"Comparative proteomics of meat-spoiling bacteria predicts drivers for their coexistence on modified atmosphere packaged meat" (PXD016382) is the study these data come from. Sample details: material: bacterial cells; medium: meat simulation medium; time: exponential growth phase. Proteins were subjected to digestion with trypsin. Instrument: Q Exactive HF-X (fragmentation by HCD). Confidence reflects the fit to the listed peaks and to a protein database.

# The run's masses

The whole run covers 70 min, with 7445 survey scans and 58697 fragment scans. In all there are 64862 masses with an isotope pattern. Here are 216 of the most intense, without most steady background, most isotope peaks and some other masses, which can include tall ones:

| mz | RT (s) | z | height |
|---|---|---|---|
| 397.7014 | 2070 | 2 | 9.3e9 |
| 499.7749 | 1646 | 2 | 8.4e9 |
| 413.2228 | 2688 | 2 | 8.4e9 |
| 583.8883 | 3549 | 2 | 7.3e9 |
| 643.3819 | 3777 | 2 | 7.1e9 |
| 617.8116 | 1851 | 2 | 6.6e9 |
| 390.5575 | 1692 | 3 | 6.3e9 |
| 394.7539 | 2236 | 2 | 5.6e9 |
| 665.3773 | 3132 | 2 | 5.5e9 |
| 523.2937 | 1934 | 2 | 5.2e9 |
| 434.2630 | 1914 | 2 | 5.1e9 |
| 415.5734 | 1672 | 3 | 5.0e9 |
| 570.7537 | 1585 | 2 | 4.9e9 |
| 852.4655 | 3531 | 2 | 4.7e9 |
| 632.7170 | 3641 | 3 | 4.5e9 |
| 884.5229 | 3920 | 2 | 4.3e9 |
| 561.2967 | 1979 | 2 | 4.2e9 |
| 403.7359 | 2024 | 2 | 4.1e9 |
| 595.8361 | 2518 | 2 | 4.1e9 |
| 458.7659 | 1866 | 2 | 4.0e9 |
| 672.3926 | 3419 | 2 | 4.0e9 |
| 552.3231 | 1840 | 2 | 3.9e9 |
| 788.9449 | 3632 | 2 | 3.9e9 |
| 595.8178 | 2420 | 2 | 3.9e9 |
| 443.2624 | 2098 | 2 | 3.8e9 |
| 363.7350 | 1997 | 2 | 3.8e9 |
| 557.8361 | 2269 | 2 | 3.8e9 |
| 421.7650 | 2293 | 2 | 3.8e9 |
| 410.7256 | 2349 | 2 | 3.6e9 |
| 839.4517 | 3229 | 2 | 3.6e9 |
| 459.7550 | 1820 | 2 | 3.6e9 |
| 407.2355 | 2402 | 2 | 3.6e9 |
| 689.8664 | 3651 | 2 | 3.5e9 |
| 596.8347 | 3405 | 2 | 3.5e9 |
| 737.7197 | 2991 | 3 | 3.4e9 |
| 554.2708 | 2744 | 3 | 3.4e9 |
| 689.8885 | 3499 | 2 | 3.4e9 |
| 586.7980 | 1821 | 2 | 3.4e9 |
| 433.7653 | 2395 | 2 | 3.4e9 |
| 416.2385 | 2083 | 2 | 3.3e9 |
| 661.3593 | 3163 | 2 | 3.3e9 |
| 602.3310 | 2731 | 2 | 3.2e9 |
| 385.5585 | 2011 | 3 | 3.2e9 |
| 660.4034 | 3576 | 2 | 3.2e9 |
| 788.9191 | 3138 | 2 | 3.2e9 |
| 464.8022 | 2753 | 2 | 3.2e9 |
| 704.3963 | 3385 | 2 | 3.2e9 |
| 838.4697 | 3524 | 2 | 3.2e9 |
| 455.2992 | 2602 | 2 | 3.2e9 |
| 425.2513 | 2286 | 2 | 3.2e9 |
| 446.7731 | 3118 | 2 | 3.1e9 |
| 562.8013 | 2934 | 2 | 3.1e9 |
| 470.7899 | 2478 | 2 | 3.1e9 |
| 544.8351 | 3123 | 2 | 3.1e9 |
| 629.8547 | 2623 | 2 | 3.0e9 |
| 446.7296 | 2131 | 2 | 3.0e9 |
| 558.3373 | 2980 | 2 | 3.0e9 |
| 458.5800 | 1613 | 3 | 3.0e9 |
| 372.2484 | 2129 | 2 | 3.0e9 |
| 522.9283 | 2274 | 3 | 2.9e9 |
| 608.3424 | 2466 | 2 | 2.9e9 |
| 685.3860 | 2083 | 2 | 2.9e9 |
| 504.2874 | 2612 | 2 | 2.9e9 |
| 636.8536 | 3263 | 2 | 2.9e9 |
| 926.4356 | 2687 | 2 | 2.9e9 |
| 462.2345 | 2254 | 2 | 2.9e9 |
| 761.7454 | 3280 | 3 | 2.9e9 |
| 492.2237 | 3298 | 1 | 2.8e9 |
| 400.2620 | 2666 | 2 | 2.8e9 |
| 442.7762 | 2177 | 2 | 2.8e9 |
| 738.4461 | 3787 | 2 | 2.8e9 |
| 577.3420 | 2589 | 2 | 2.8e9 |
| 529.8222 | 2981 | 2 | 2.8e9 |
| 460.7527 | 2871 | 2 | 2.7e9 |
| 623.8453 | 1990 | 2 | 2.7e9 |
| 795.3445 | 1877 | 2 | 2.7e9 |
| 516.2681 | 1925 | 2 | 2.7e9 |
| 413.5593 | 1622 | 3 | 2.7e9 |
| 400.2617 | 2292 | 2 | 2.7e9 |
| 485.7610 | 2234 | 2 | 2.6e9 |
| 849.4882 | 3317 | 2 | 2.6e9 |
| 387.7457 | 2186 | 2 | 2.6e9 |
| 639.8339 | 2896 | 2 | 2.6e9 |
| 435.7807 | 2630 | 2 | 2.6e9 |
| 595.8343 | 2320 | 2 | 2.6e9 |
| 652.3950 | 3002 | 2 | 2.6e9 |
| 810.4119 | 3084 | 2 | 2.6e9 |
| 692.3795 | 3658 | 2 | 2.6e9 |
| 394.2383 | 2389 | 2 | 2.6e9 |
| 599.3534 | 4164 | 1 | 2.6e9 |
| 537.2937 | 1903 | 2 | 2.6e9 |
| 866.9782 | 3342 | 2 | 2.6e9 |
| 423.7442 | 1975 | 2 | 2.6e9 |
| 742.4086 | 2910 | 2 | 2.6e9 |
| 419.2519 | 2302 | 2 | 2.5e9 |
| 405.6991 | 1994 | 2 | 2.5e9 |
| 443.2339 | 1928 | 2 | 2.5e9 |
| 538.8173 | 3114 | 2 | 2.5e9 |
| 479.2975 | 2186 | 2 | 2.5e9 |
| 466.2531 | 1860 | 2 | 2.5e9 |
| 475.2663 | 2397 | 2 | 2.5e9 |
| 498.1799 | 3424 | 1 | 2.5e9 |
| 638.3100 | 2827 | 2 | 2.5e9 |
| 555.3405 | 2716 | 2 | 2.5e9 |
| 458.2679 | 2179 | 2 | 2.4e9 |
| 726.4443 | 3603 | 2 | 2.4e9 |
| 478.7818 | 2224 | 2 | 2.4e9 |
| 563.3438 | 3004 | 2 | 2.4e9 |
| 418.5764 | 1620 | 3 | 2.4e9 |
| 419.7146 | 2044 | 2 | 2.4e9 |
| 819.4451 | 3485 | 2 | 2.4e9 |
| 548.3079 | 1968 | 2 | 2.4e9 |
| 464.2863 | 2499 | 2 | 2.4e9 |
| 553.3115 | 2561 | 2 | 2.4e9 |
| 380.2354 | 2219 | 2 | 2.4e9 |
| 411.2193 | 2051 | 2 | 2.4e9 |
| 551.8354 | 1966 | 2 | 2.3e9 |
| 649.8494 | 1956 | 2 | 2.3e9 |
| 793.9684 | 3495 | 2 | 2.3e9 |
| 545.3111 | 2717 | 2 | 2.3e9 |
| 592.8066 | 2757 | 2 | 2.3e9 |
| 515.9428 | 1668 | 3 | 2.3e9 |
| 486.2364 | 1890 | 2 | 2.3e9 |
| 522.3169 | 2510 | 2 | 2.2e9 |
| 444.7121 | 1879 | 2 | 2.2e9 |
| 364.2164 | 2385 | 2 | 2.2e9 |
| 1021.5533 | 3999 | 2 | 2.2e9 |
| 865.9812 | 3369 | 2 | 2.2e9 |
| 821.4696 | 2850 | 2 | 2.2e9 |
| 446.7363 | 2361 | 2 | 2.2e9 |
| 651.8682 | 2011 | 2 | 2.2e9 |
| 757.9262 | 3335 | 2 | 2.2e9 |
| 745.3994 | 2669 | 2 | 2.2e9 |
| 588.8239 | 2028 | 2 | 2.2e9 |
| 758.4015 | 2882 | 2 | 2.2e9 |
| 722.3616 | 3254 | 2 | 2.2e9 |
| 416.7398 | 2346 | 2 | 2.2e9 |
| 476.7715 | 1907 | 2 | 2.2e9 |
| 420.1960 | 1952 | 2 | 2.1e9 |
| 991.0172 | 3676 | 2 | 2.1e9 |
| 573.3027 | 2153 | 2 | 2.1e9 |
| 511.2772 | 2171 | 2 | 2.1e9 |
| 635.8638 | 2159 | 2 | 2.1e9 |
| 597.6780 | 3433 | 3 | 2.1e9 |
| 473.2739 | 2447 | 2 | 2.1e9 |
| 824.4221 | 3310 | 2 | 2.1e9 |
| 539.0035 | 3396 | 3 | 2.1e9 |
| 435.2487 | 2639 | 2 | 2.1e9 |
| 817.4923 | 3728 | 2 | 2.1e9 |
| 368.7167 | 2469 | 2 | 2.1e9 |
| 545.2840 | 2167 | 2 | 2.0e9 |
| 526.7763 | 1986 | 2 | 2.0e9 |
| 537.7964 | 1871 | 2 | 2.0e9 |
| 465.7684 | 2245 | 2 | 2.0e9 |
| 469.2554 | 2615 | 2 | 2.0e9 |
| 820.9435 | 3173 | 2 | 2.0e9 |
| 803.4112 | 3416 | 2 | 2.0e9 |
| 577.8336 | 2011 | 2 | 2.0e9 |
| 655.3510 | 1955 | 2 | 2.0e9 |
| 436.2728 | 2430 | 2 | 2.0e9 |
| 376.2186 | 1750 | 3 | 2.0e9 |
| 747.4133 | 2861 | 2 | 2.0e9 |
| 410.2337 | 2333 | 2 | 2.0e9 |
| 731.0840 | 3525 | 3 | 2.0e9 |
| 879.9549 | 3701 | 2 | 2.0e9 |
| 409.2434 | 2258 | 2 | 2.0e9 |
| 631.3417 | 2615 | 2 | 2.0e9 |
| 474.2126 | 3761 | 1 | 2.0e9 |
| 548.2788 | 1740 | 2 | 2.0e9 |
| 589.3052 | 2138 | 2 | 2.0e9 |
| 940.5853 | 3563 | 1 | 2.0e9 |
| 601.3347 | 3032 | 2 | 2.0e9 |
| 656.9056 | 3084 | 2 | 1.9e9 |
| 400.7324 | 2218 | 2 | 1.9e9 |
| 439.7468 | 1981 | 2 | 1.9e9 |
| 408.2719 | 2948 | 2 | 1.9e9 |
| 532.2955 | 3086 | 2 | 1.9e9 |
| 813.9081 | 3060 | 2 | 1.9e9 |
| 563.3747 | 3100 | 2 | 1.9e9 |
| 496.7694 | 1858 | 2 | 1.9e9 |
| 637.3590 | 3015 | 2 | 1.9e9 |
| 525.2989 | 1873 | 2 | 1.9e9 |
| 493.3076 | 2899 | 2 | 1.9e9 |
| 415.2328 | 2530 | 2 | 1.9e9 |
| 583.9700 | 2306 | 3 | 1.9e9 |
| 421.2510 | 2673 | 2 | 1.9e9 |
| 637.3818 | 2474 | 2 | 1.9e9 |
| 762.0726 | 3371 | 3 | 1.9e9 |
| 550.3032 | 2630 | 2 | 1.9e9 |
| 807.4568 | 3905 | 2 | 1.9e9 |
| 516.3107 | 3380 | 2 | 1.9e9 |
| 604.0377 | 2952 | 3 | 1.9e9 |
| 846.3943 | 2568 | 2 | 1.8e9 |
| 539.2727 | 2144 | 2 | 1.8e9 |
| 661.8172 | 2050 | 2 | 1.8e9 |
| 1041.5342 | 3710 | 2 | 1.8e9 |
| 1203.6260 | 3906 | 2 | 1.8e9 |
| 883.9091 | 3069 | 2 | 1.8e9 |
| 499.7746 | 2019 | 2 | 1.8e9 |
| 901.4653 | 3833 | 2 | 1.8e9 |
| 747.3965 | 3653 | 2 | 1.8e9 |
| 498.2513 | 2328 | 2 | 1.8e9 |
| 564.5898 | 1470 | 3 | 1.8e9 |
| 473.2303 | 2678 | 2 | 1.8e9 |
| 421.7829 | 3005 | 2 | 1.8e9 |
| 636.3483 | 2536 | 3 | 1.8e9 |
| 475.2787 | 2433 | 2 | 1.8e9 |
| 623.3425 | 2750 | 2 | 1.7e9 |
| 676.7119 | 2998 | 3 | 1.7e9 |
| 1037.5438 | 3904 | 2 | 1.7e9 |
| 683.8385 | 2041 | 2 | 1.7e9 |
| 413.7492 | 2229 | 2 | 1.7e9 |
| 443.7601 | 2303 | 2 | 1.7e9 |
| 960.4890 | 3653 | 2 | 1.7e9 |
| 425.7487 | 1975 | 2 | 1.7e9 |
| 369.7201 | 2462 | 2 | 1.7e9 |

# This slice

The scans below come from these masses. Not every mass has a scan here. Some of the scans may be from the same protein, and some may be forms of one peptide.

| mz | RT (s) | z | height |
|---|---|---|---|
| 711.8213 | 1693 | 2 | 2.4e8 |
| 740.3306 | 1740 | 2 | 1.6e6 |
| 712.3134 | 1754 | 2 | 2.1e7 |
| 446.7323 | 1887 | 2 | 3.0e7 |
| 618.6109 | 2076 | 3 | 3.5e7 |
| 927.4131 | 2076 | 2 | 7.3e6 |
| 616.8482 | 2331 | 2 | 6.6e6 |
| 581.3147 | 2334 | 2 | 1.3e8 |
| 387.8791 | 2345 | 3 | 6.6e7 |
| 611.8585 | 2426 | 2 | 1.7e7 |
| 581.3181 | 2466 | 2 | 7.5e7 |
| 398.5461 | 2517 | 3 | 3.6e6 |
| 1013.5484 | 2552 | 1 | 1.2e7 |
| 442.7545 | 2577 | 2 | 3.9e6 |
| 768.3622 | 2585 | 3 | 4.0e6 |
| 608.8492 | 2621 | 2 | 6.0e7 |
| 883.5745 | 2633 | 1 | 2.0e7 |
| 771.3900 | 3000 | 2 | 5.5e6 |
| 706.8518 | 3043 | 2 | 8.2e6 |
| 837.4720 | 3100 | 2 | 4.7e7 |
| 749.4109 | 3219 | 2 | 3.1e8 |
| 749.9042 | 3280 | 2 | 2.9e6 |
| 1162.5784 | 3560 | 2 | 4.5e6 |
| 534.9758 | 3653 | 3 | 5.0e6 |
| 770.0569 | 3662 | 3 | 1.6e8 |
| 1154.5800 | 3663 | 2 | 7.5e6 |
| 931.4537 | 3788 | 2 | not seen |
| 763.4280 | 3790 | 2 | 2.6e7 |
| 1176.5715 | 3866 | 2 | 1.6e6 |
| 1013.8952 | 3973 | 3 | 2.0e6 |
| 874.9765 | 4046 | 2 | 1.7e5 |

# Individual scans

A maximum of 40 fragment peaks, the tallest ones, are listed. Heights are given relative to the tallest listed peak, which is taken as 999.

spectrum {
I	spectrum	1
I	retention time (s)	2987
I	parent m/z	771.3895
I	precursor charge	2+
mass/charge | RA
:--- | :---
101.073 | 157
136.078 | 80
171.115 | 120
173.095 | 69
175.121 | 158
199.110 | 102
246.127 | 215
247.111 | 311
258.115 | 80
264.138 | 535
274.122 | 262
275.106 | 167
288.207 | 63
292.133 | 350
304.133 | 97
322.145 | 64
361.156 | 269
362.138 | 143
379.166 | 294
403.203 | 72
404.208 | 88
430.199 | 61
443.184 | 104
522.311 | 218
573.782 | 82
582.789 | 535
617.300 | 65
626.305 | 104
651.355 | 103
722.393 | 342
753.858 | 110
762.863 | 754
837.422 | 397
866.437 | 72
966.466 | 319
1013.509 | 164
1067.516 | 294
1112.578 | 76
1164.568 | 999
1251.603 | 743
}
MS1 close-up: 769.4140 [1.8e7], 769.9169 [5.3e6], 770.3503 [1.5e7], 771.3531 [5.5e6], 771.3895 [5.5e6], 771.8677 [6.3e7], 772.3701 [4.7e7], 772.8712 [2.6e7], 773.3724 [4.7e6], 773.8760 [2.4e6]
Candidate sequences:
1) TAQEVFDEAIQYK - high
Source protein: Pyruvate formate-lyase-activating enzyme (pflA, A0A1D2L398)
Fragment ions: 1013.509: y8 | 101.073: imm Q | 136.078: imm Y | 1112.578: y9 | 866.437: y7 | 173.095: b2 | 430.199: b4
Likely also present: QYSPTEDAESFLR, charge 2, m/z 771.87; its peaks: 175.121: y1 | 288.207: y2 | 292.133: b2 | 379.166: b3 | 522.311: y4 | 651.355: y5 | 722.393: y6 | 837.422: y7 | 966.466: y8 | 1067.516: y9 | 1164.568: y10 | 1251.603: y11

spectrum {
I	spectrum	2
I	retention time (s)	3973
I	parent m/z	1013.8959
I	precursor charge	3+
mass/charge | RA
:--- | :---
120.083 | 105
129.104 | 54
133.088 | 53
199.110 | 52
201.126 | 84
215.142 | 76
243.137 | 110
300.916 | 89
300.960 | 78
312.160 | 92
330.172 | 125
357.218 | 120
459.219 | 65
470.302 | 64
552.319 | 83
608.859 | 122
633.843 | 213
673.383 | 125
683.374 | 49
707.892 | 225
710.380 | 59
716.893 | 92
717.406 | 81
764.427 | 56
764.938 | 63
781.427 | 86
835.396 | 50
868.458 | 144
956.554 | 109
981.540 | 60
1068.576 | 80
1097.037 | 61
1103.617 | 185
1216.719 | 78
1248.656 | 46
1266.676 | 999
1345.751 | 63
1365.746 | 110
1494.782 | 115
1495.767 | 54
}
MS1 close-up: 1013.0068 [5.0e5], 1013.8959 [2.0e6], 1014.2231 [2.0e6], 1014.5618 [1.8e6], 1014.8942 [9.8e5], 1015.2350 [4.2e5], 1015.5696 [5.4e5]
Candidate sequences:
1) ITAAIDKTAAFLESLEVPTSLSAYDLTAK - very high
Source protein: NADH-dependent alcohol dehydrogenase (CNY62_00410, A0A1D2LK50)
Fragment ions: 1266.676: y12 | 707.892: b14-H2O^2 | 633.843: y12^2 | 1103.617: b11 | 868.458: y8 | 673.383: b13^2 | 330.172: internal LES | 608.859: b12^2 | 357.218: b4 | 1494.782: y14 | 1365.746: y13 | 243.137: internal LE | 956.554: b10 | 120.083: imm F | 312.160: internal LES-H2O | 716.893: b14^2 | 781.427: y7 | 201.126: y2-NH3 | 552.319: b11^2 | 1068.576: y10 | 1216.719: b12 | 215.142: b2 | 470.302: b5 | 1345.751: b13 | 764.938: b15-NH3^2 | 981.540: y9 | 710.380: y6 | 764.427: b15-H2O^2 | 129.104: y1-H2O | 199.110: internal PT | 683.374: y13^2 | 1248.656: y12-H2O

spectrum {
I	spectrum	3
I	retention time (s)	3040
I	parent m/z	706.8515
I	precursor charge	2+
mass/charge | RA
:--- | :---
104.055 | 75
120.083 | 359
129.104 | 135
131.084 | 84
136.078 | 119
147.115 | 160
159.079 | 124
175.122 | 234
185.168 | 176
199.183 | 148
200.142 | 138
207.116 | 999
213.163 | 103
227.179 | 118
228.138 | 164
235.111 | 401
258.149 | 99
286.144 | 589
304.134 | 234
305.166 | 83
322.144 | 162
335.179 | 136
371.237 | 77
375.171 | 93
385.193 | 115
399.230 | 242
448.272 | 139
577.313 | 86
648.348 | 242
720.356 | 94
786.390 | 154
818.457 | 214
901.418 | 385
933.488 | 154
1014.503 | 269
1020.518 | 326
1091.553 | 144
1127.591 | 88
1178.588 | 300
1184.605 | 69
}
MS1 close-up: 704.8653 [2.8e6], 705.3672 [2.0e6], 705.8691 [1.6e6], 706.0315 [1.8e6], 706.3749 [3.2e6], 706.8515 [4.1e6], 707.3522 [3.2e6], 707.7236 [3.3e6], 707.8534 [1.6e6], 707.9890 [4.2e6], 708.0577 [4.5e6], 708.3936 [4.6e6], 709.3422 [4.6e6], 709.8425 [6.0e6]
Candidate sequences:
1) SFSASN(deam)GIAELGMK - very high
Source protein: DNA topoisomerase 4 subunit A (parC, A0A1D2L5Y2)
Fragment ions: 207.116: a2 | 286.144: internal N(deam)GI | 235.111: b2 | 120.083: imm F | 1020.518: y10 | 1178.588: y12 | 648.348: y6 | 304.134: b3-H2O | 818.457: y8 | 322.144: b3 | 147.115: y1 | 933.488: y9 | 1091.553: y11 | 335.179: y3 | 129.104: y1-H2O | 159.079: internal SA | 375.171: b4-H2O | 577.313: y5 | 131.084: internal SA-CO | 104.055: imm M

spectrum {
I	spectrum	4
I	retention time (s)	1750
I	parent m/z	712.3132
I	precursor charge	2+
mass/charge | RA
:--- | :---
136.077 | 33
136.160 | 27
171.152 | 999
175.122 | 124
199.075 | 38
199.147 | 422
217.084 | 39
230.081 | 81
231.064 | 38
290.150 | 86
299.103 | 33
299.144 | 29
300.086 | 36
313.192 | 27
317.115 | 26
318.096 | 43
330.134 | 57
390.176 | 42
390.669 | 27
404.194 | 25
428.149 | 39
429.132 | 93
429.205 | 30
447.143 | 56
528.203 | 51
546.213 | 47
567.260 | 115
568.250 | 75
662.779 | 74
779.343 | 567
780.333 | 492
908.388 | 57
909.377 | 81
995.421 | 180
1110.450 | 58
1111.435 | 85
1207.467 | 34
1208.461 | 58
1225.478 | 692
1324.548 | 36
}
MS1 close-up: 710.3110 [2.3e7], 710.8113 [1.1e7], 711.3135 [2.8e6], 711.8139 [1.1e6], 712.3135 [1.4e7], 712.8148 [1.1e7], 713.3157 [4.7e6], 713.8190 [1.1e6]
Candidate sequences:
1) VVN(deam)DSEPDYNDR - moderate
Source protein: NADH-dependent alcohol dehydrogenase (CNY62_00410, A0A1D2LK50), if the peptide is right
Fragment ions: 171.152: a2 | 1225.478: y10 | 779.343: y6 | 199.147: b2 | 995.421: y8 | 175.122: y1 | 567.260: y4 | 290.150: y2 | 230.081: internal ND | 662.779: y11^2 | 1208.461: y10-NH3 | 1110.450: y9 | 330.134: internal VN(deam)D | 908.388: y7 | 447.143: internal N(deam)DSE | 318.096: internal N(deam)DS | 390.176: y6^2 | 217.084: internal SE | 231.064: internal N(deam)D | 199.075: internal SE-H2O | 300.086: internal N(deam)DS-H2O | 1324.548: y11 | 1207.467: y10-H2O | 136.077: imm Y | 429.205: b4 | 404.194: y3

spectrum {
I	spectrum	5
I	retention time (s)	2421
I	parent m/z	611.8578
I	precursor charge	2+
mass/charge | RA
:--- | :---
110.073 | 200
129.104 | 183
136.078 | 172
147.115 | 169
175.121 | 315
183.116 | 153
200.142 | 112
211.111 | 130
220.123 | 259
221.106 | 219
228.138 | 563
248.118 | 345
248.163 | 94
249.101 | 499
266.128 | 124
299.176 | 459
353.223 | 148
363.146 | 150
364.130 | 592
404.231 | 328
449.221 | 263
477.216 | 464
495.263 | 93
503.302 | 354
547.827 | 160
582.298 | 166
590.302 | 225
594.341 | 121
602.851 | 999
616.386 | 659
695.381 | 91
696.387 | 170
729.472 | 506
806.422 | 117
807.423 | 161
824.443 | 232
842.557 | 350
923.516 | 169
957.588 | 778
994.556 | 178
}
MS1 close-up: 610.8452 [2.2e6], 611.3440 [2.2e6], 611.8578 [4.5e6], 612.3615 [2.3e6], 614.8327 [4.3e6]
Candidate sequences:
1) QHDLLLVTQR - very high
Source protein: DNA topoisomerase 4 subunit A (parC, A0A1D2L5Y2)
Fragment ions: 602.851: precursor-H2O^2 | 957.588: y8 | 616.386: y5 | 364.130: b3-NH3 | 729.472: y6 | 249.101: b2-NH3 | 477.216: b4-NH3 | 503.302: y4 | 842.557: y7 | 248.118: b2-H2O | 404.231: y3 | 175.121: y1 | 590.302: b5-NH3 | 110.073: imm H | 547.827: y9^2 | 363.146: b3-H2O | 266.128: b2

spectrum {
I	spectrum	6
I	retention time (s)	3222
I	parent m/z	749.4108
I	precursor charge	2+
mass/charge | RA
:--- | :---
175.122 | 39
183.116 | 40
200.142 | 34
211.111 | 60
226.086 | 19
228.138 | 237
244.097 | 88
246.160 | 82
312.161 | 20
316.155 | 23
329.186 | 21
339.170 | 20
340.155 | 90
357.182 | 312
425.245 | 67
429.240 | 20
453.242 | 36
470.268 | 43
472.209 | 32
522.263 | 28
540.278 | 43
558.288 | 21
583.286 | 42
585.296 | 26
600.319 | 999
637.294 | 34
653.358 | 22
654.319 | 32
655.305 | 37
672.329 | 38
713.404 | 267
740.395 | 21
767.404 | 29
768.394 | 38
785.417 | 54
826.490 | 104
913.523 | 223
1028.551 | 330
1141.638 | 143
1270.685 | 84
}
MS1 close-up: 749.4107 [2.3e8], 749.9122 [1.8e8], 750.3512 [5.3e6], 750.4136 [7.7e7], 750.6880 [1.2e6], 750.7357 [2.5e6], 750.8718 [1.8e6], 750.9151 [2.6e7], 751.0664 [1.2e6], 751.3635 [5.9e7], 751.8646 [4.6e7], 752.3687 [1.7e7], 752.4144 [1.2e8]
Candidate sequences:
1) LNELDSLIPQEAR - very high
Source protein: NADH-dependent alcohol dehydrogenase (CNY62_00410, A0A1D2LK50)
Fragment ions: 600.319: y5 | 1028.551: y9 | 357.182: b3 | 713.404: y6 | 228.138: b2 | 913.523: y8 | 1141.638: y10 | 826.490: y7 | 340.155: b3-NH3 | 244.097: internal NE | 1270.685: y11 | 246.160: y2 | 211.111: b2-NH3 | 785.417: b7 | 470.268: b4 | 583.286: y5-NH3 | 175.122: y1 | 672.329: b6 | 768.394: b7-NH3 | 655.305: b6-NH3 | 453.242: b4-NH3 | 200.142: a2 | 654.319: b6-H2O | 472.209: internal NELD | 767.404: b7-H2O | 585.296: b5 | 316.155: internal LDS | 329.186: a3 | 339.170: b3-H2O | 429.240: internal LDSL | 226.086: internal NE-H2O

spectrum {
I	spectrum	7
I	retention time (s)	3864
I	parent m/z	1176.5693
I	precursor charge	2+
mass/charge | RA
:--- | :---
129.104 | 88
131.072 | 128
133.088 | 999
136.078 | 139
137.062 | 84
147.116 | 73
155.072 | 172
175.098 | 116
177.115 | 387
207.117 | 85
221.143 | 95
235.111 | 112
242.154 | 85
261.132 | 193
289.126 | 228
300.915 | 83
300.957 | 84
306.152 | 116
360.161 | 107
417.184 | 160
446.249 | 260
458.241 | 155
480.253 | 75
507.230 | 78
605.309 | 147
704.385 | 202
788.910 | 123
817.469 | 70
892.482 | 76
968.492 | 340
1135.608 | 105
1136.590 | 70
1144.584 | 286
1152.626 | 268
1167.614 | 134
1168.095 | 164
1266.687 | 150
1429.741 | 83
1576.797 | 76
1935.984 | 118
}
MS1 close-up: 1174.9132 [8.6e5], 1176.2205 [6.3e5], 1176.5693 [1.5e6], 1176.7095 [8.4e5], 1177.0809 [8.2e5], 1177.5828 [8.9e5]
Candidate sequences:
1) (fo)-M(ox)IQPFDFYNPTHIVFGPER - moderate
Source protein: NADH-dependent alcohol dehydrogenase (CNY62_00410, A0A1D2LK50), if the peptide is right
Fragment ions: 968.492: y16^2 | 1152.626: y10 | 289.126: b2 | 704.385: y6 | 261.132: a2 | 417.184: b3 | 458.241: y4 | 1266.687: y11 | 605.309: y5 | 136.078: imm Y | 788.910: y13^2 | 1935.984: y16 | 360.161: internal PFD | 1135.608: y10-NH3 | 1429.741: y12 | 507.230: internal PFDF | 1576.797: y13 | 817.469: y7

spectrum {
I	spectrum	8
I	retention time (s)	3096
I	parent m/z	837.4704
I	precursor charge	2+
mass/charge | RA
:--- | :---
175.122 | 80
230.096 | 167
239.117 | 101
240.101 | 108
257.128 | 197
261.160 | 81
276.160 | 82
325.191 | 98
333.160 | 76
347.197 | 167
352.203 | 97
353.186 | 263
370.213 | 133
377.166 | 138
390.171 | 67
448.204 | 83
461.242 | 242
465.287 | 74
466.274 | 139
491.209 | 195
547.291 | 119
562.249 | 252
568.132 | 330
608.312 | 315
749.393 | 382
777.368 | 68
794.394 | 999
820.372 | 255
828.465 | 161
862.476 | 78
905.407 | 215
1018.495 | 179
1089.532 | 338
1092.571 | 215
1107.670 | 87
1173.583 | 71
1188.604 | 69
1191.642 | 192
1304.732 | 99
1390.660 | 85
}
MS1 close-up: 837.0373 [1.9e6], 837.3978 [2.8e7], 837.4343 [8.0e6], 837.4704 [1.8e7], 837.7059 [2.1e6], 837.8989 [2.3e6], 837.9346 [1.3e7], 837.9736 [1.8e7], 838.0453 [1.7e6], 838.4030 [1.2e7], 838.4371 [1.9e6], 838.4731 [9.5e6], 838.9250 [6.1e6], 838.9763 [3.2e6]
Candidate sequences:
1) QQIIVTEIPYEVNK - very high
Source protein: DNA topoisomerase 4 subunit A (parC, A0A1D2L5Y2)
Fragment ions: 749.393: y6 | 353.186: b3-NH3 | 1092.571: y9 | 257.128: b2 | 1191.642: y10 | 828.465: precursor-H2O^2 | 466.274: b4-NH3 | 370.213: b3 | 240.101: b2-NH3 | 239.117: b2-H2O | 1304.732: y11 | 352.203: b3-H2O | 261.160: y2 | 862.476: y7 | 465.287: b4-H2O | 390.171: internal PYE
Likely also present: GLIDSVALNEDGSIDR, charge 2, m/z 837.43; its peaks: 175.122: y1 | 547.291: y5 | 905.407: y8 | 1018.495: y9 | 1089.532: y10 | 1188.604: y11 | 1390.660: y13

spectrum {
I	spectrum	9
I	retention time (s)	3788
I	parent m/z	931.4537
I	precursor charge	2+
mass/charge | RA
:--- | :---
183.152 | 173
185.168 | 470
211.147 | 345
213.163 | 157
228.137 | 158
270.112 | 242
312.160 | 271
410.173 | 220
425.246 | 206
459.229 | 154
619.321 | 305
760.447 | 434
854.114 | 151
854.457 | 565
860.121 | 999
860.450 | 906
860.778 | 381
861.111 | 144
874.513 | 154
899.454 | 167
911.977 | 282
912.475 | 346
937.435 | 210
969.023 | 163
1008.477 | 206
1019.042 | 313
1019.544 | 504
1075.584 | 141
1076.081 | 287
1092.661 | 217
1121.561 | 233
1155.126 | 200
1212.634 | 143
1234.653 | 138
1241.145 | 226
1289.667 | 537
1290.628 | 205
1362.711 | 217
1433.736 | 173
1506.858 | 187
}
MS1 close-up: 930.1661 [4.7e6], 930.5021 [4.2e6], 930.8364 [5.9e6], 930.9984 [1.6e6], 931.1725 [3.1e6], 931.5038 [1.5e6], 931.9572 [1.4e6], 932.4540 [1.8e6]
Candidate sequences:
1) LPVDFFETFM(ox)PDLM(ox)K - low
Source protein: Isoprenyl transferase (CNY62_12635, A0A1D2LV28), if the peptide is right
Fragment ions: 211.147: b2 | 619.321: y5 | 425.246: b4 | 183.152: a2

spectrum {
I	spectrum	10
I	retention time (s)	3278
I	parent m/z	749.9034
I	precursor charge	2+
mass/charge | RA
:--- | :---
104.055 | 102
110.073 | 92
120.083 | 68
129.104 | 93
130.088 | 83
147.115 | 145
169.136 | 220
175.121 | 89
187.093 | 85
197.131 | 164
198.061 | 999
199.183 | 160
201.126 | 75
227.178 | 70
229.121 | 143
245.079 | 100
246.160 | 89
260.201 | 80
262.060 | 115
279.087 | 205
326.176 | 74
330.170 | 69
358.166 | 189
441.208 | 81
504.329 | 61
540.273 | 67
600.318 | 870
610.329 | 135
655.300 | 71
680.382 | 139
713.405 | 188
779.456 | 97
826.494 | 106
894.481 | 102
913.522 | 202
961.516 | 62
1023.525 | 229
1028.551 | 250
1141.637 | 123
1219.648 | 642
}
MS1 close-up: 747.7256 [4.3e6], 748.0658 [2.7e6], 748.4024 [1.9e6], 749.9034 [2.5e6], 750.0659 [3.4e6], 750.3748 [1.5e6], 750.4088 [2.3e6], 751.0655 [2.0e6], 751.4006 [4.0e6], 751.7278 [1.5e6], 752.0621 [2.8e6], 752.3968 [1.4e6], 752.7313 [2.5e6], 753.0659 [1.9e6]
Relative to scan 6, this peptide measures about 0.99 Da heavier. Recurring here: that scan's y1, y2, y5, y6, y7, y8, y9 and y10. Shifted by that mass: that scan's b2 to 229.121, b3 to 358.166.
Candidate sequences:
1) LN(deam)ELDSLIPQEAR - very high
Source protein: NADH-dependent alcohol dehydrogenase (CNY62_00410, A0A1D2LK50)
Fragment ions: 600.318: y5 | 1028.551: y9 | 913.522: y8 | 358.166: b3 | 713.405: y6 | 229.121: b2 | 1141.637: y10 | 826.494: y7 | 175.121: y1 | 246.160: y2 | 201.126: a2 | 655.300: b6-H2O | 330.170: a3

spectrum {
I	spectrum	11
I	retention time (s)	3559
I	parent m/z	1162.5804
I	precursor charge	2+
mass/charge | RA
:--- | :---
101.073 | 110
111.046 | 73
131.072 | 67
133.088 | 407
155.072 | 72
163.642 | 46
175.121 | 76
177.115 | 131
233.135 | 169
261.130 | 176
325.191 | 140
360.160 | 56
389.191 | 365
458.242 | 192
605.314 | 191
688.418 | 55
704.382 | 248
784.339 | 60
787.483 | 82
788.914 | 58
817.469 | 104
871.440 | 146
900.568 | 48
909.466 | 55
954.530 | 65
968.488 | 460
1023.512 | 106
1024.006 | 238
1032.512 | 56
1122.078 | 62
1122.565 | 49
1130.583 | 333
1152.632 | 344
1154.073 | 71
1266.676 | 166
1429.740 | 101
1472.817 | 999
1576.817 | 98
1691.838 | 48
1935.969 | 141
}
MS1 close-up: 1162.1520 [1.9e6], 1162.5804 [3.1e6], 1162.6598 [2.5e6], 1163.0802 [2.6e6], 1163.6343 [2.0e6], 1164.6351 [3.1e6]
Candidate sequences:
1) M(ox)IQPFDFYNPTHIVFGPER - very high
Source protein: NADH-dependent alcohol dehydrogenase (CNY62_00410, A0A1D2LK50)
Fragment ions: 968.488: y16^2 | 389.191: b3 | 1152.632: y10 | 1130.583: precursor-CH4SO^2 | 704.382: y6 | 1024.006: y17-NH3^2 | 458.242: y4 | 605.314: y5 | 261.130: b2 | 233.135: a2 | 1266.676: y11 | 1935.969: y16 | 325.191: b3-CH4SO | 101.073: imm Q | 1023.512: y17-H2O^2 | 817.469: y7 | 1429.740: y12 | 1576.817: y13 | 175.121: y1 | 1154.073: precursor-NH3^2 | 954.530: y8 | 784.339: internal PFDFYN | 788.914: y13^2 | 1032.512: y17^2 | 360.160: internal PFD | 1691.838: y14

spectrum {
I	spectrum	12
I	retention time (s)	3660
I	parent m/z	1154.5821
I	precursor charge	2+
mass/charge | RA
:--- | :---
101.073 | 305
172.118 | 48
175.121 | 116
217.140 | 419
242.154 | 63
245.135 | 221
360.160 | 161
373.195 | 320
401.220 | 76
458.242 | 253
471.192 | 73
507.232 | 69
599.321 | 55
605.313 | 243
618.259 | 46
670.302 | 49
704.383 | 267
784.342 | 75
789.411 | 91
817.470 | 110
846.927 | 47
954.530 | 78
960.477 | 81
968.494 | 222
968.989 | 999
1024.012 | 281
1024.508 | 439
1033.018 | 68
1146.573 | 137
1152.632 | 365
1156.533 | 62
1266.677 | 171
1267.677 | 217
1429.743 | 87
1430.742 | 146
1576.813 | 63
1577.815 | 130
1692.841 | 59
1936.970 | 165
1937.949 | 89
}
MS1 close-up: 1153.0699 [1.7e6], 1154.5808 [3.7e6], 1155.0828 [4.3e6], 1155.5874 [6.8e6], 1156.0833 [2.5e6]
Relative to scan 11, the neutral mass is about 16.00 Da lighter. Shared peaks include that scan's y6, y7, y8, y10, y11, y12, y13 and y16^2. Shifted by that mass: scan 11's b2 to 245.135, b3 to 373.195.
Candidate sequences:
1) MIQPFDFYNPTHIVFGPER - very high
Source protein: NADH-dependent alcohol dehydrogenase (CNY62_00410, A0A1D2LK50)
Fragment ions: 1024.508: y17-NH3^2 13C | 217.140: a2 | 1152.632: y10 | 373.195: b3 | 101.073: imm Q | 1024.012: y17-NH3^2 | 704.383: y6 | 458.242: y4 | 605.313: y5 | 968.494: y16^2 | 245.135: b2 | 1267.677: y11 13C | 1266.677: y11 | 360.160: internal PFD | 1430.742: y12 13C | 175.121: y1 | 817.470: y7 | 1429.743: y12 | 954.530: y8 | 401.220: y3 | 784.342: internal PFDFYN | 507.232: internal PFDF | 242.154: internal IQ | 1576.813: y13 | 1156.533: b9 | 670.302: internal PFDFY

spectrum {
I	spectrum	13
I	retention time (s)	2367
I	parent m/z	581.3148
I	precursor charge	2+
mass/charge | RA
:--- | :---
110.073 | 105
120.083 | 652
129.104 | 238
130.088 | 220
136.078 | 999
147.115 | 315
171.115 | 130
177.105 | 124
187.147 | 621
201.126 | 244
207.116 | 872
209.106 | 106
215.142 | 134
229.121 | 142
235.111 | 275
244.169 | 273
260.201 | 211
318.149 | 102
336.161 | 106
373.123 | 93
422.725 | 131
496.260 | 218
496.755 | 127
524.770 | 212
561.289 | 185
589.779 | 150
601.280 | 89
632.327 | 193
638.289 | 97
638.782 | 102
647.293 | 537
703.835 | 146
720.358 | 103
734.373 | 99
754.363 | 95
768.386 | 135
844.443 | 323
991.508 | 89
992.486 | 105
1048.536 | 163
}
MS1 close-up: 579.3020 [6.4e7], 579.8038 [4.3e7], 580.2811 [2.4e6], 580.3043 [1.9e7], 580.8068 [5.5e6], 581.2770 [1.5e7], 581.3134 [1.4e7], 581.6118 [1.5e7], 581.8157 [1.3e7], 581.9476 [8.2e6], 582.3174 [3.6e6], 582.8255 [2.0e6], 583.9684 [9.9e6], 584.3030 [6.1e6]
Candidate sequences:
1) LGFGSAHTFPK - very high
Source protein: NADH-dependent alcohol dehydrogenase (CNY62_00410, A0A1D2LK50)
Fragment ions: 120.083: imm F | 844.443: y8 | 147.115: y1 | 244.169: y2 | 129.104: y1-H2O | 130.088: y1-NH3 | 496.260: y9^2 | 524.770: y10^2 | 1048.536: y10 | 422.725: y8^2 | 171.115: b2 | 110.073: imm H | 991.508: y9

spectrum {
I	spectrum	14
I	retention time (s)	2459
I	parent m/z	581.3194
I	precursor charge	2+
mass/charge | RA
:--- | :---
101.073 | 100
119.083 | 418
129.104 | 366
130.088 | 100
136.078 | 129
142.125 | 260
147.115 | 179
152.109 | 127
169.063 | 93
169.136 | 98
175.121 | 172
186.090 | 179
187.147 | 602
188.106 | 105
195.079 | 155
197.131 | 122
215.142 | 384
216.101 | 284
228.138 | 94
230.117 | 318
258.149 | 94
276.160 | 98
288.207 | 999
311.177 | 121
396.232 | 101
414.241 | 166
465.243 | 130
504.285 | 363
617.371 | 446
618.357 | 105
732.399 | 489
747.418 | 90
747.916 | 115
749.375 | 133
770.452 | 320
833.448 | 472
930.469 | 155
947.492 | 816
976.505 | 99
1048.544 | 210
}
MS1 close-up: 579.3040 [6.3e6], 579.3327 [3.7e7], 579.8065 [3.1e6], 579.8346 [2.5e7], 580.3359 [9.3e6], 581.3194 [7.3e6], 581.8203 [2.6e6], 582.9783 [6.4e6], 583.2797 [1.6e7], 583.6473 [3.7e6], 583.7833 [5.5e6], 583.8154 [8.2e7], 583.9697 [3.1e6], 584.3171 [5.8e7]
Candidate sequences:
1) LTNTDITDLR - very high
Source protein: DNA topoisomerase 4 subunit A (parC, A0A1D2L5Y2)
Fragment ions: 288.207: y2 | 947.492: y8 | 187.147: a2 | 732.399: y6 | 833.448: y7 | 617.371: y5 | 215.142: b2 | 504.285: y4 | 216.101: internal TN | 1048.544: y9 | 175.121: y1 | 930.469: y8-NH3 | 465.243: y8-H2O^2 | 197.131: b2-H2O | 311.177: b3-H2O | 188.106: internal TN-CO

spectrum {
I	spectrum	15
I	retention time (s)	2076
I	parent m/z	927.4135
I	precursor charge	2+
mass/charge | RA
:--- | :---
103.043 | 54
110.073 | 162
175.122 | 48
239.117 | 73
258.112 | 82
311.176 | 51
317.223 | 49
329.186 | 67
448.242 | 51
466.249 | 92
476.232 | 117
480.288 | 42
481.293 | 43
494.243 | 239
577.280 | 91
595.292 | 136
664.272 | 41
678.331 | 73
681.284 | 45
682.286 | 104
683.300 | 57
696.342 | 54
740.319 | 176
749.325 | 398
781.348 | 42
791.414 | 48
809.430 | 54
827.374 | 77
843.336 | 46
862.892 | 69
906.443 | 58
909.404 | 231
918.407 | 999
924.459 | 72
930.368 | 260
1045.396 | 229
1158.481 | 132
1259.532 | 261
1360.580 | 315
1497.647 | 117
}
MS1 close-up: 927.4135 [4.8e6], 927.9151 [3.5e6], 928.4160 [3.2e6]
Candidate sequences:
1) EAGVHTTIDSC(cam)GGC(cam)FSR - very high
Source protein: Pyruvate formate-lyase-activating enzyme (pflA, A0A1D2L398)
Fragment ions: 918.407: precursor-H2O^2 | 749.325: y13^2 | 1360.580: y12 | 1259.532: y11 | 930.368: y8 | 494.243: b5 | 1045.396: y9 | 740.319: y13-H2O^2 | 110.073: imm H | 595.292: b6 | 1158.481: y10 | 1497.647: y13 | 476.232: b5-H2O | 466.249: a5 | 577.280: b6-H2O | 258.112: b3 | 827.374: y15^2 | 678.331: b7-H2O | 239.117: internal HT | 924.459: b9 | 862.892: y16^2 | 906.443: b9-H2O | 683.300: y6 | 696.342: b7 | 809.430: b8 | 791.414: b8-H2O | 175.122: y1 | 843.336: y7

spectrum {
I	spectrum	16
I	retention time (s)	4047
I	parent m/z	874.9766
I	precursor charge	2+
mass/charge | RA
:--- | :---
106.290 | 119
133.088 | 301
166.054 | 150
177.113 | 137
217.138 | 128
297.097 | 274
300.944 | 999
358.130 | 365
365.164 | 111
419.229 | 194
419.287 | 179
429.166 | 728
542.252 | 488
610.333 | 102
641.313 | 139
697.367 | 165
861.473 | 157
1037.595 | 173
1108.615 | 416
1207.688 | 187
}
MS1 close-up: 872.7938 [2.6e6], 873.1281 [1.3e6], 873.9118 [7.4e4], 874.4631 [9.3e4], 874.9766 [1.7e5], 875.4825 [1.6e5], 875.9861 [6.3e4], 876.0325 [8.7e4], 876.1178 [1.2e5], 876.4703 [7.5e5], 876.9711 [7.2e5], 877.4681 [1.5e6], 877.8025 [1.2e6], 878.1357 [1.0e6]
Candidate sequences:
1) (fo)-DVDALVANLIAHDQVK - low
Source protein: NADH-dependent alcohol dehydrogenase (CNY62_00410, A0A1D2LK50), if the peptide is right
Fragment ions: 429.166: b4 | 542.252: b5 | 1108.615: y10 | 358.130: b3 | 1207.688: y11 | 1037.595: y9 | 697.367: y6 | 641.313: b6

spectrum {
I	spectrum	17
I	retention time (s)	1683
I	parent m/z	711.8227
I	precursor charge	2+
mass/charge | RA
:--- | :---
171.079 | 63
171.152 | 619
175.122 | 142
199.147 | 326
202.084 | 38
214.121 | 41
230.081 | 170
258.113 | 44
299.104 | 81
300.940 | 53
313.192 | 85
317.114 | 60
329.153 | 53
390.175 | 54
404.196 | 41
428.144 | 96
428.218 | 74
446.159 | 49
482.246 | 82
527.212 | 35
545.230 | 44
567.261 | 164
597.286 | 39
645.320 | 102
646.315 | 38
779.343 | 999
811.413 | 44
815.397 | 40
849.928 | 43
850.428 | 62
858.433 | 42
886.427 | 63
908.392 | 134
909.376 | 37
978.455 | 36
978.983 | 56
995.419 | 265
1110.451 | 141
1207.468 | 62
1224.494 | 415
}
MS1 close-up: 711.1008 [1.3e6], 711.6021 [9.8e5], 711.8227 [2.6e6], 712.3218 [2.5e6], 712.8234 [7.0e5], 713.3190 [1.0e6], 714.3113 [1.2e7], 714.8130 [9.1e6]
Candidate sequences:
1) VVNDSEPDYNDR - very high
Source protein: NADH-dependent alcohol dehydrogenase (CNY62_00410, A0A1D2LK50)
Fragment ions: 779.343: y6 | 171.152: a2 | 1224.494: y10 | 199.147: b2 | 995.419: y8 | 230.081: internal ND | 567.261: y4 | 175.122: y1 | 1110.451: y9 | 908.392: y7 | 313.192: b3 | 299.104: internal NDS-H2O | 428.218: b4 | 1207.468: y10-NH3 | 317.114: internal NDS | 390.175: y6^2 | 329.153: internal VND | 446.159: internal NDSE | 404.196: y3 | 214.121: internal VN | 202.084: internal ND-CO

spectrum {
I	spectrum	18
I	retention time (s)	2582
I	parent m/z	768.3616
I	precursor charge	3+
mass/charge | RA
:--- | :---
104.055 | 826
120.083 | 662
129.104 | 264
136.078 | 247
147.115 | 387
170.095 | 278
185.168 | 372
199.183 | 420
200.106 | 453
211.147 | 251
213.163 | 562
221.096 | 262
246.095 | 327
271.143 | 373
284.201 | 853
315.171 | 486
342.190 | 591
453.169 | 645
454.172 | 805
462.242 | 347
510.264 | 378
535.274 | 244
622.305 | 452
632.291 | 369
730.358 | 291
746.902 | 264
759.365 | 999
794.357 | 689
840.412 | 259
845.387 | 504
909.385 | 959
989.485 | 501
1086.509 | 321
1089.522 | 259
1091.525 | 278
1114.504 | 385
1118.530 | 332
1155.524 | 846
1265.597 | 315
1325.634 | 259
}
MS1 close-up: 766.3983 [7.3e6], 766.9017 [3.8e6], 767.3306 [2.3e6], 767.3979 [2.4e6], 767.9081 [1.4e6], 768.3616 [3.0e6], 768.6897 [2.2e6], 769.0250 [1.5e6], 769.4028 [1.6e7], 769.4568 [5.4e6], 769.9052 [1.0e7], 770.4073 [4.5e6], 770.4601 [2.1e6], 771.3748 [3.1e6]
Candidate sequences:
1) MPLIEMHGNNGSIDGDSAAAM(ox)R - high
Source protein: DNA topoisomerase 4 subunit A (parC, A0A1D2L5Y2)
Fragment ions: 909.385: y9 | 104.055: imm M | 794.357: y8 | 342.190: b3 | 845.387: y9-CH4SO | 622.305: y6 | 632.291: b12-H2O^2 | 1086.509: y21^2 | 730.358: y8-CH4SO | 535.274: y5

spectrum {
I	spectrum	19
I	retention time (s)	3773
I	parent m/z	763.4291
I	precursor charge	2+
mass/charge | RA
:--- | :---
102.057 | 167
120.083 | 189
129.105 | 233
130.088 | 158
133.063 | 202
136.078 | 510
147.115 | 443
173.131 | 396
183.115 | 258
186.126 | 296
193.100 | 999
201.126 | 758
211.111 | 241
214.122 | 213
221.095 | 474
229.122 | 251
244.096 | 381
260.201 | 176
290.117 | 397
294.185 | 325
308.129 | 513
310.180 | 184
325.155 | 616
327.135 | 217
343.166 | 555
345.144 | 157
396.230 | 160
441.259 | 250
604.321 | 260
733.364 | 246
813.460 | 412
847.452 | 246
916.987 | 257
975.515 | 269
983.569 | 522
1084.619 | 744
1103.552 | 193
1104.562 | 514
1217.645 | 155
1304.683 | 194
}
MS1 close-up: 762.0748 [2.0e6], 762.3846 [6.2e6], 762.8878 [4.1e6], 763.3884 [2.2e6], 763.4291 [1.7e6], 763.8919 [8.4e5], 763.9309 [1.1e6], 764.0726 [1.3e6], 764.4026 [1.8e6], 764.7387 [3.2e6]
Candidate sequences:
1) EVNVTGILNYLYK - very high
Source protein: DNA topoisomerase 4 subunit A (parC, A0A1D2L5Y2)
Fragment ions: 201.126: a2 | 1084.619: y9 | 325.155: b3-H2O | 343.166: b3 | 983.569: y8 | 136.078: imm Y | 147.115: y1 | 813.460: y6 | 186.126: internal VN-CO | 229.122: b2 | 211.111: b2-H2O | 129.105: y1-H2O | 214.122: internal VN | 310.180: y2 | 102.057: a1 | 130.088: y1-NH3
Likely also present: GYSLEQLEYFFK, charge 2, m/z 762.38; its peaks: 221.095: b2 | 294.185: y2 | 308.129: b3 | 441.259: y3 | 604.321: y4 | 733.364: y5 | 1103.552: y8

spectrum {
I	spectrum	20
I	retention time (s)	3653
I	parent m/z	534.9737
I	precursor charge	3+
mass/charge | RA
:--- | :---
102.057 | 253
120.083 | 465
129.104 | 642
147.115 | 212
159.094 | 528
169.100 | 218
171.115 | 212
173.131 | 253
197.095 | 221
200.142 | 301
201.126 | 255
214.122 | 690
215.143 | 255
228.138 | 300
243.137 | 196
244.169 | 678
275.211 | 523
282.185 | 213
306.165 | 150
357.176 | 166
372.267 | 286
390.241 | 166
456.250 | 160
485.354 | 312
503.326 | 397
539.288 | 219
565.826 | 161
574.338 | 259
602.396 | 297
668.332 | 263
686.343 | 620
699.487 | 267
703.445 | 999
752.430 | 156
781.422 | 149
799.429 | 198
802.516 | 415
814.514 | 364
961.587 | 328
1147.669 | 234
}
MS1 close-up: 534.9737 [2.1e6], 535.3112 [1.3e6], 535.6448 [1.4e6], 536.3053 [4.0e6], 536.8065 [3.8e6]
Candidate sequences:
1) VNLEWFDTLLKPK - very high
Source protein: Putative transcriptional regulator (BTBSAS_20120, A0A2X0R2D9)
Fragment ions: 214.122: b2 | 244.169: y2 | 129.104: y1-H2O | 159.094: imm W | 120.083: imm F | 814.514: y7 | 961.587: y8 | 485.354: y4 | 372.267: y3 | 699.487: y6 | 574.338: y9^2 | 102.057: imm E | 1147.669: y9 | 197.095: b2-NH3 | 147.115: y1 | 565.826: y9-NH3^2 | 456.250: b4 | 752.430: y12^2

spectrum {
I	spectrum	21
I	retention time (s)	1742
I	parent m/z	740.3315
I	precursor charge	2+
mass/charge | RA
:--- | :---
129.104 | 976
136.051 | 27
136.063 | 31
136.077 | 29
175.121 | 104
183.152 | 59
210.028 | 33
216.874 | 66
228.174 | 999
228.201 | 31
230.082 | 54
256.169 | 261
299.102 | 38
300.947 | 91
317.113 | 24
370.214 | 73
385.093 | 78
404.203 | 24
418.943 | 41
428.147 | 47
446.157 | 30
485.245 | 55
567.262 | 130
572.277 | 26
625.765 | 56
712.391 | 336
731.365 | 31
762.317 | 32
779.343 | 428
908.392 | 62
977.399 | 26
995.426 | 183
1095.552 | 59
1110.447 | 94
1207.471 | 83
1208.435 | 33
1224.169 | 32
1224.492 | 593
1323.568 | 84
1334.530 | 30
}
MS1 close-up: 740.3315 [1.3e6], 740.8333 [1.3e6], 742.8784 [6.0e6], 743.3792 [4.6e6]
Compared with scan 17, this peptide measures about 57.02 Da heavier. Shared peaks include scan 17's y1, y4, y6, y7, y8, y9 and y10. Moved by the same mass: scan 17's b2 to 256.169, b3 to 370.214, b4 to 485.245.
Candidate sequences:
1) (cam)-VVNDSEPDYNDR - high
Source protein: NADH-dependent alcohol dehydrogenase (CNY62_00410, A0A1D2LK50)
Fragment ions: 228.174: a2 | 129.104: a1 | 1224.492: y10 | 779.343: y6 | 256.169: b2 | 995.426: y8 | 567.262: y4 | 175.121: y1 | 1110.447: y9 | 1323.568: y11 | 1207.471: y10-NH3 | 370.214: b3 | 908.392: y7 | 485.245: b4 | 230.082: internal ND | 299.102: internal NDS-H2O | 762.317: y6-NH3 | 446.157: internal NDSE | 136.077: imm Y | 572.277: b5 | 977.399: y8-H2O | 317.113: internal NDS

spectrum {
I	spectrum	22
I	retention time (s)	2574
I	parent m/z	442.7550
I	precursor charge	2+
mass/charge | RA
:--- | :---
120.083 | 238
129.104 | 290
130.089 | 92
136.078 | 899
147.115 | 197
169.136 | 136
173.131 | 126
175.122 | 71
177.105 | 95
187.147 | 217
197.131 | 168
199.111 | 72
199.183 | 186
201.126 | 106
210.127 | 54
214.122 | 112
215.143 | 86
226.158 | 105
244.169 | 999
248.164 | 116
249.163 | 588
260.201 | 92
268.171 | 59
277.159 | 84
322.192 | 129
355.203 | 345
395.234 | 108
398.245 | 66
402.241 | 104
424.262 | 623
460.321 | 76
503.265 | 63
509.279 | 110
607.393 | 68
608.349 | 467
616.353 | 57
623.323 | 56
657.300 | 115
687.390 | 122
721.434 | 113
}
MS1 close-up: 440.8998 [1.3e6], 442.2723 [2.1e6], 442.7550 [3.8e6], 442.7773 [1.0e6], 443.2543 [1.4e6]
Candidate sequences:
1) YIVNFTK - very high
Source protein: Putative transcriptional regulator (BTBSAS_20120, A0A2X0R2D9)
Fragment ions: 136.078: imm Y | 249.163: a2 | 608.349: y5 | 129.104: y1-H2O | 120.083: imm F | 147.115: y1 | 248.164: y2 | 721.434: y6 | 509.279: y4 | 395.234: y3 | 130.089: y1-NH3 | 277.159: b2

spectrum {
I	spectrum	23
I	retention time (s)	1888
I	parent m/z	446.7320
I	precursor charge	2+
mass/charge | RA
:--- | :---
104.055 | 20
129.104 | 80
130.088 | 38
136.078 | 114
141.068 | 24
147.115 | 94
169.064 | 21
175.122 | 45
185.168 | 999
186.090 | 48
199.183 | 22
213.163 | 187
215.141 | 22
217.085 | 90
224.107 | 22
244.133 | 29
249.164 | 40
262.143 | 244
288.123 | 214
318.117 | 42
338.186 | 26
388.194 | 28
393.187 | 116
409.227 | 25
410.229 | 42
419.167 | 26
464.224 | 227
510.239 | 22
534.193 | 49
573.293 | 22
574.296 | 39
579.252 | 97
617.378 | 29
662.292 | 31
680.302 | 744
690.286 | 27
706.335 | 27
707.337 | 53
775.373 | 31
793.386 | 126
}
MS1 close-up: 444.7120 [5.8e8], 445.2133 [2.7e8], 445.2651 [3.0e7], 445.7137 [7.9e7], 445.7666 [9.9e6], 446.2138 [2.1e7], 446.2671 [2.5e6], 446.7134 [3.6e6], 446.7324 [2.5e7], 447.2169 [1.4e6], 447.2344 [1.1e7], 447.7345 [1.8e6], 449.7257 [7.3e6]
Candidate sequences:
1) VITDAMDK - very high
Source protein: Isoprenyl transferase (CNY62_12635, A0A1D2LV28)
Fragment ions: 185.168: a2 | 680.302: y6 | 262.143: y2 | 464.224: y4 | 288.123: internal TDA | 213.163: b2 | 793.386: y7 | 393.187: y3 | 579.252: y5 | 147.115: y1 | 217.085: internal TD | 129.104: y1-H2O | 318.117: internal DAM | 130.088: y1-NH3 | 775.373: y7-H2O | 662.292: y6-H2O | 244.133: y2-H2O | 388.194: y7-H2O^2 | 419.167: internal TDAM | 215.141: internal IT | 104.055: imm M

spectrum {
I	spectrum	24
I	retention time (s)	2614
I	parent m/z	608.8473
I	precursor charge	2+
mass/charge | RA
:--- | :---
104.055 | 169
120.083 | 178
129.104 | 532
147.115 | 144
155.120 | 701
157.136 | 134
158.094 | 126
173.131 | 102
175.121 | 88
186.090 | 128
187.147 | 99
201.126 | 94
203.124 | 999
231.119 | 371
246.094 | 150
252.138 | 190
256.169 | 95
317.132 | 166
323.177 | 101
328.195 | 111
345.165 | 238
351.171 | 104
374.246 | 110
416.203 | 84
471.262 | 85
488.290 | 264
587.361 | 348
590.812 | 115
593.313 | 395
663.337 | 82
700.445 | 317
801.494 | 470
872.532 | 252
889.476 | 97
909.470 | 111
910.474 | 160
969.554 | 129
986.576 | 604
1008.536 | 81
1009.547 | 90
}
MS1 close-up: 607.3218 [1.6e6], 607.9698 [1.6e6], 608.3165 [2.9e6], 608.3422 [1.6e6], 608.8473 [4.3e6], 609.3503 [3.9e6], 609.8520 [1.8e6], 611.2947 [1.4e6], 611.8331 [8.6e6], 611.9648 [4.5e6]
Candidate sequences:
1) VMNATLVNNLK - very high
Source protein: DNA topoisomerase 4 subunit A (parC, A0A1D2L5Y2)
Fragment ions: 203.124: a2 | 986.576: y9 | 129.104: y1-H2O | 801.494: y7 | 231.119: b2 | 587.361: y5 | 700.445: y6 | 488.290: y4 | 872.532: y8 | 345.165: b3 | 104.055: imm M | 317.132: internal MNA | 246.094: internal MN | 147.115: y1 | 969.554: y9-NH3 | 186.090: internal NA | 158.094: internal NA-CO | 374.246: y3 | 471.262: y4-NH3 | 416.203: b4

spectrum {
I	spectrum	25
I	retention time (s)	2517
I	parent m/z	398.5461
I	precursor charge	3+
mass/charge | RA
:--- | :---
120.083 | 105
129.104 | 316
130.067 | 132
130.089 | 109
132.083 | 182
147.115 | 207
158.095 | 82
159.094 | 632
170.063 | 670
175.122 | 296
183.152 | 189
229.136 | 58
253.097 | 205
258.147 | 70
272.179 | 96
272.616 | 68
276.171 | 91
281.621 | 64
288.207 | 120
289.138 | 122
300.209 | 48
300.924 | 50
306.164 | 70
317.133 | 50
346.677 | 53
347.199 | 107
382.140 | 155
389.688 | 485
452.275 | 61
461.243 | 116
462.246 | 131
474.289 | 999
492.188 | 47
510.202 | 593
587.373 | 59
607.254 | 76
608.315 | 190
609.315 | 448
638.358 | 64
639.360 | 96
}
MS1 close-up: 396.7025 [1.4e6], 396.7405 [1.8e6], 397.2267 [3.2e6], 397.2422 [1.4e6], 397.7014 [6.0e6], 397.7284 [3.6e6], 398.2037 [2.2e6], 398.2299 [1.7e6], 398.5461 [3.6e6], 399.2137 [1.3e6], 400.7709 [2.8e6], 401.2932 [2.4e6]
Candidate sequences:
1) DHEQPIWIR - very high
Source protein: Pyruvate formate-lyase-activating enzyme (pflA, A0A1D2L398)
Fragment ions: 474.289: y3 | 159.094: imm W | 510.202: b4 | 175.122: y1 | 253.097: b2 | 382.140: b3 | 288.207: y2 | 158.095: y1-NH3 | 607.254: b5 | 587.373: y4 | 229.136: y3-NH3^2 | 492.188: b4-H2O

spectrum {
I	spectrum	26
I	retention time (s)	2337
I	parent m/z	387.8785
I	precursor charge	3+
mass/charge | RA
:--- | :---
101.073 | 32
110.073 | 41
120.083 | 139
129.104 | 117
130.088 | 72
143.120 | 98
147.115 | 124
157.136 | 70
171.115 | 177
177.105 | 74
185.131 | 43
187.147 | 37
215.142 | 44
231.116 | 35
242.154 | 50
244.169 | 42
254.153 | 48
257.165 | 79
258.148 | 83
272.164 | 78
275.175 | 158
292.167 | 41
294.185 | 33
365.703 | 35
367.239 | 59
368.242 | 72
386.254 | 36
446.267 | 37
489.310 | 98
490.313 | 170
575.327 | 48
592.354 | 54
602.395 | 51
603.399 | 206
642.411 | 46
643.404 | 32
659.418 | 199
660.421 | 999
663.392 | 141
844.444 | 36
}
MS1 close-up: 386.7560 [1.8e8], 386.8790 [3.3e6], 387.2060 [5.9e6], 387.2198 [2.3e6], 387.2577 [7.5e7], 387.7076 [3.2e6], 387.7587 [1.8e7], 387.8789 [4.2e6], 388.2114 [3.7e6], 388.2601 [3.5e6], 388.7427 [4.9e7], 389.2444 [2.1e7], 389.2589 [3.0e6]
Same neutral mass as scan 13, at another charge. Recurring here: that scan's b2, y1, y2 and y8.
Candidate sequences:
1) LGFGSAHTFPK - high
Source protein: NADH-dependent alcohol dehydrogenase (CNY62_00410, A0A1D2LK50)
Fragment ions: 171.115: b2 | 120.083: imm F | 147.115: y1 | 143.120: a2 | 130.088: y1-NH3 | 244.169: y2 | 110.073: imm H | 844.444: y8

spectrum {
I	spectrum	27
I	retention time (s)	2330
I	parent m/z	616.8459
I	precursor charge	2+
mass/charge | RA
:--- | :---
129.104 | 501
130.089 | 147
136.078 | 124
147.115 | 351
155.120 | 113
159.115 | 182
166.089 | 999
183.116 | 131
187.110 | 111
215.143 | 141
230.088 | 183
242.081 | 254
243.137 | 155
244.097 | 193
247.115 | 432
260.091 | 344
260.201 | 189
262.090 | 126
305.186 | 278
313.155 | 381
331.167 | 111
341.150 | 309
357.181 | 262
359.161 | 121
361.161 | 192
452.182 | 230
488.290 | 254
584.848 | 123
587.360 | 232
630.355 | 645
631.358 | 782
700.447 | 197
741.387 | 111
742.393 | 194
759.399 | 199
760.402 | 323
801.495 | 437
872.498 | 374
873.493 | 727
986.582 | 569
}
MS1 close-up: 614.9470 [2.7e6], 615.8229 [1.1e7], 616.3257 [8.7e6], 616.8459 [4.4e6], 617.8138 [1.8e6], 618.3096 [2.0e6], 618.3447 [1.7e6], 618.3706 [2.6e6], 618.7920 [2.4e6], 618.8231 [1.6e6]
Against scan 24, the neutral mass is about 16.00 Da heavier. The peaks in common include scan 24's y1, y4, y5, y6, y7 and y9. Moved by the same mass: scan 24's b2 to 247.115, b3 to 361.161.
Candidate sequences:
1) VM(ox)NATLVNNLK - very high
Source protein: DNA topoisomerase 4 subunit A (parC, A0A1D2L5Y2)
Fragment ions: 986.582: y9 | 129.104: y1-H2O | 801.495: y7 | 247.115: b2 | 147.115: y1 | 488.290: y4 | 587.360: y5 | 700.447: y6 | 361.161: b3 | 260.201: y2 | 130.089: y1-NH3 | 183.116: b2-CH4SO | 584.848: precursor-CH4SO^2

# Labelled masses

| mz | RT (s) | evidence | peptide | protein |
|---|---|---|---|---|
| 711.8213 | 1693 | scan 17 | VVNDSEPDYNDR | NADH-dependent alcohol dehydrogenase (A0A1D2LK50) |
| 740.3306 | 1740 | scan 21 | (cam)-VVNDSEPDYNDR | NADH-dependent alcohol dehydrogenase (A0A1D2LK50) |
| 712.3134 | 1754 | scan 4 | VVN(deam)DSEPDYNDR (uncertain) | NADH-dependent alcohol dehydrogenase (A0A1D2LK50), if the peptide is right |
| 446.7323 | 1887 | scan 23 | VITDAMDK | Isoprenyl transferase (A0A1D2LV28) |
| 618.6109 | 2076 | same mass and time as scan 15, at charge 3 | EAGVHTTIDSC(cam)GGC(cam)FSR | pflA |
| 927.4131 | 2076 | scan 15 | EAGVHTTIDSC(cam)GGC(cam)FSR | pflA |
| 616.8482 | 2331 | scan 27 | VM(ox)NATLVNNLK | parC |
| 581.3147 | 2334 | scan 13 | LGFGSAHTFPK | NADH-dependent alcohol dehydrogenase (A0A1D2LK50) |
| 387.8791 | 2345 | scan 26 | LGFGSAHTFPK | NADH-dependent alcohol dehydrogenase (A0A1D2LK50) |
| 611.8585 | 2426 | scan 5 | QHDLLLVTQR | parC |
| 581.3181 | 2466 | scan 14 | LTNTDITDLR | parC |
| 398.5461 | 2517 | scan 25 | DHEQPIWIR | pflA |
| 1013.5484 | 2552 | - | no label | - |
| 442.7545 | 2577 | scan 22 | YIVNFTK | Putative transcriptional regulator (A0A2X0R2D9) |
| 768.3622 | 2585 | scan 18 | MPLIEMHGNNGSIDGDSAAAM(ox)R | parC |
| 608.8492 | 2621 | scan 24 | VMNATLVNNLK | parC |
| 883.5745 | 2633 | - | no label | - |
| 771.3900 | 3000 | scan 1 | TAQEVFDEAIQYK | pflA |
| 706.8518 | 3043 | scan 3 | SFSASN(deam)GIAELGMK | parC |
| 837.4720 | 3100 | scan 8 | QQIIVTEIPYEVNK | parC |
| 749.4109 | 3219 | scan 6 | LNELDSLIPQEAR | NADH-dependent alcohol dehydrogenase (A0A1D2LK50) |
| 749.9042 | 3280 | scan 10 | LN(deam)ELDSLIPQEAR | NADH-dependent alcohol dehydrogenase (A0A1D2LK50) |
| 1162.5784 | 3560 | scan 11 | M(ox)IQPFDFYNPTHIVFGPER | NADH-dependent alcohol dehydrogenase (A0A1D2LK50) |
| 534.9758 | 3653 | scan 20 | VNLEWFDTLLKPK | Putative transcriptional regulator (A0A2X0R2D9) |
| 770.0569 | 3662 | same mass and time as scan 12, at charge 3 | MIQPFDFYNPTHIVFGPER | NADH-dependent alcohol dehydrogenase (A0A1D2LK50) |
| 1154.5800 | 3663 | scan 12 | MIQPFDFYNPTHIVFGPER | NADH-dependent alcohol dehydrogenase (A0A1D2LK50) |
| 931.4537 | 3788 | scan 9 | LPVDFFETFM(ox)PDLM(ox)K (uncertain) | Isoprenyl transferase (A0A1D2LV28), if the peptide is right |
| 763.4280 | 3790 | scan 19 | EVNVTGILNYLYK | parC |
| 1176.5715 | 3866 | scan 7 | (fo)-M(ox)IQPFDFYNPTHIVFGPER (uncertain) | NADH-dependent alcohol dehydrogenase (A0A1D2LK50), if the peptide is right |
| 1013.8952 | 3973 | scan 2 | ITAAIDKTAAFLESLEVPTSLSAYDLTAK | NADH-dependent alcohol dehydrogenase (A0A1D2LK50) |
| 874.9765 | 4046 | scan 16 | (fo)-DVDALVANLIAHDQVK (only a guess) | NADH-dependent alcohol dehydrogenase (A0A1D2LK50), if the peptide is right |

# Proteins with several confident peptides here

- Scans 1, 15 and 25: 3 peptides of Pyruvate formate-lyase-activating enzyme (pflA, A0A1D2L398). These scans cover residues 54-66, 99-115 and 165-173 of its 249 residues.
- Scans 2, 6, 10, 11, 12, 13, 17, 21 and 26: 5 peptides of NADH-dependent alcohol dehydrogenase (CNY62_00410, A0A1D2LK50). These scans cover residues 1-32, 163-173, 233-244 and 326-354 of its 390 residues. Scans 4, 7 and 16 may belong here too.
- Scans 3, 5, 8, 14, 18, 19, 24 and 27: 7 peptides of DNA topoisomerase 4 subunit A (parC, A0A1D2L5Y2). These scans cover residues 99-120, 255-268, 308-320, 430-439, 461-471, 522-535 and 704-713 of its 809 residues.
- Scans 20 and 22: 2 peptides of Putative transcriptional regulator (BTBSAS_20120, A0A2X0R2D9). These scans cover residues 32-38 and 158-170 of its 174 residues.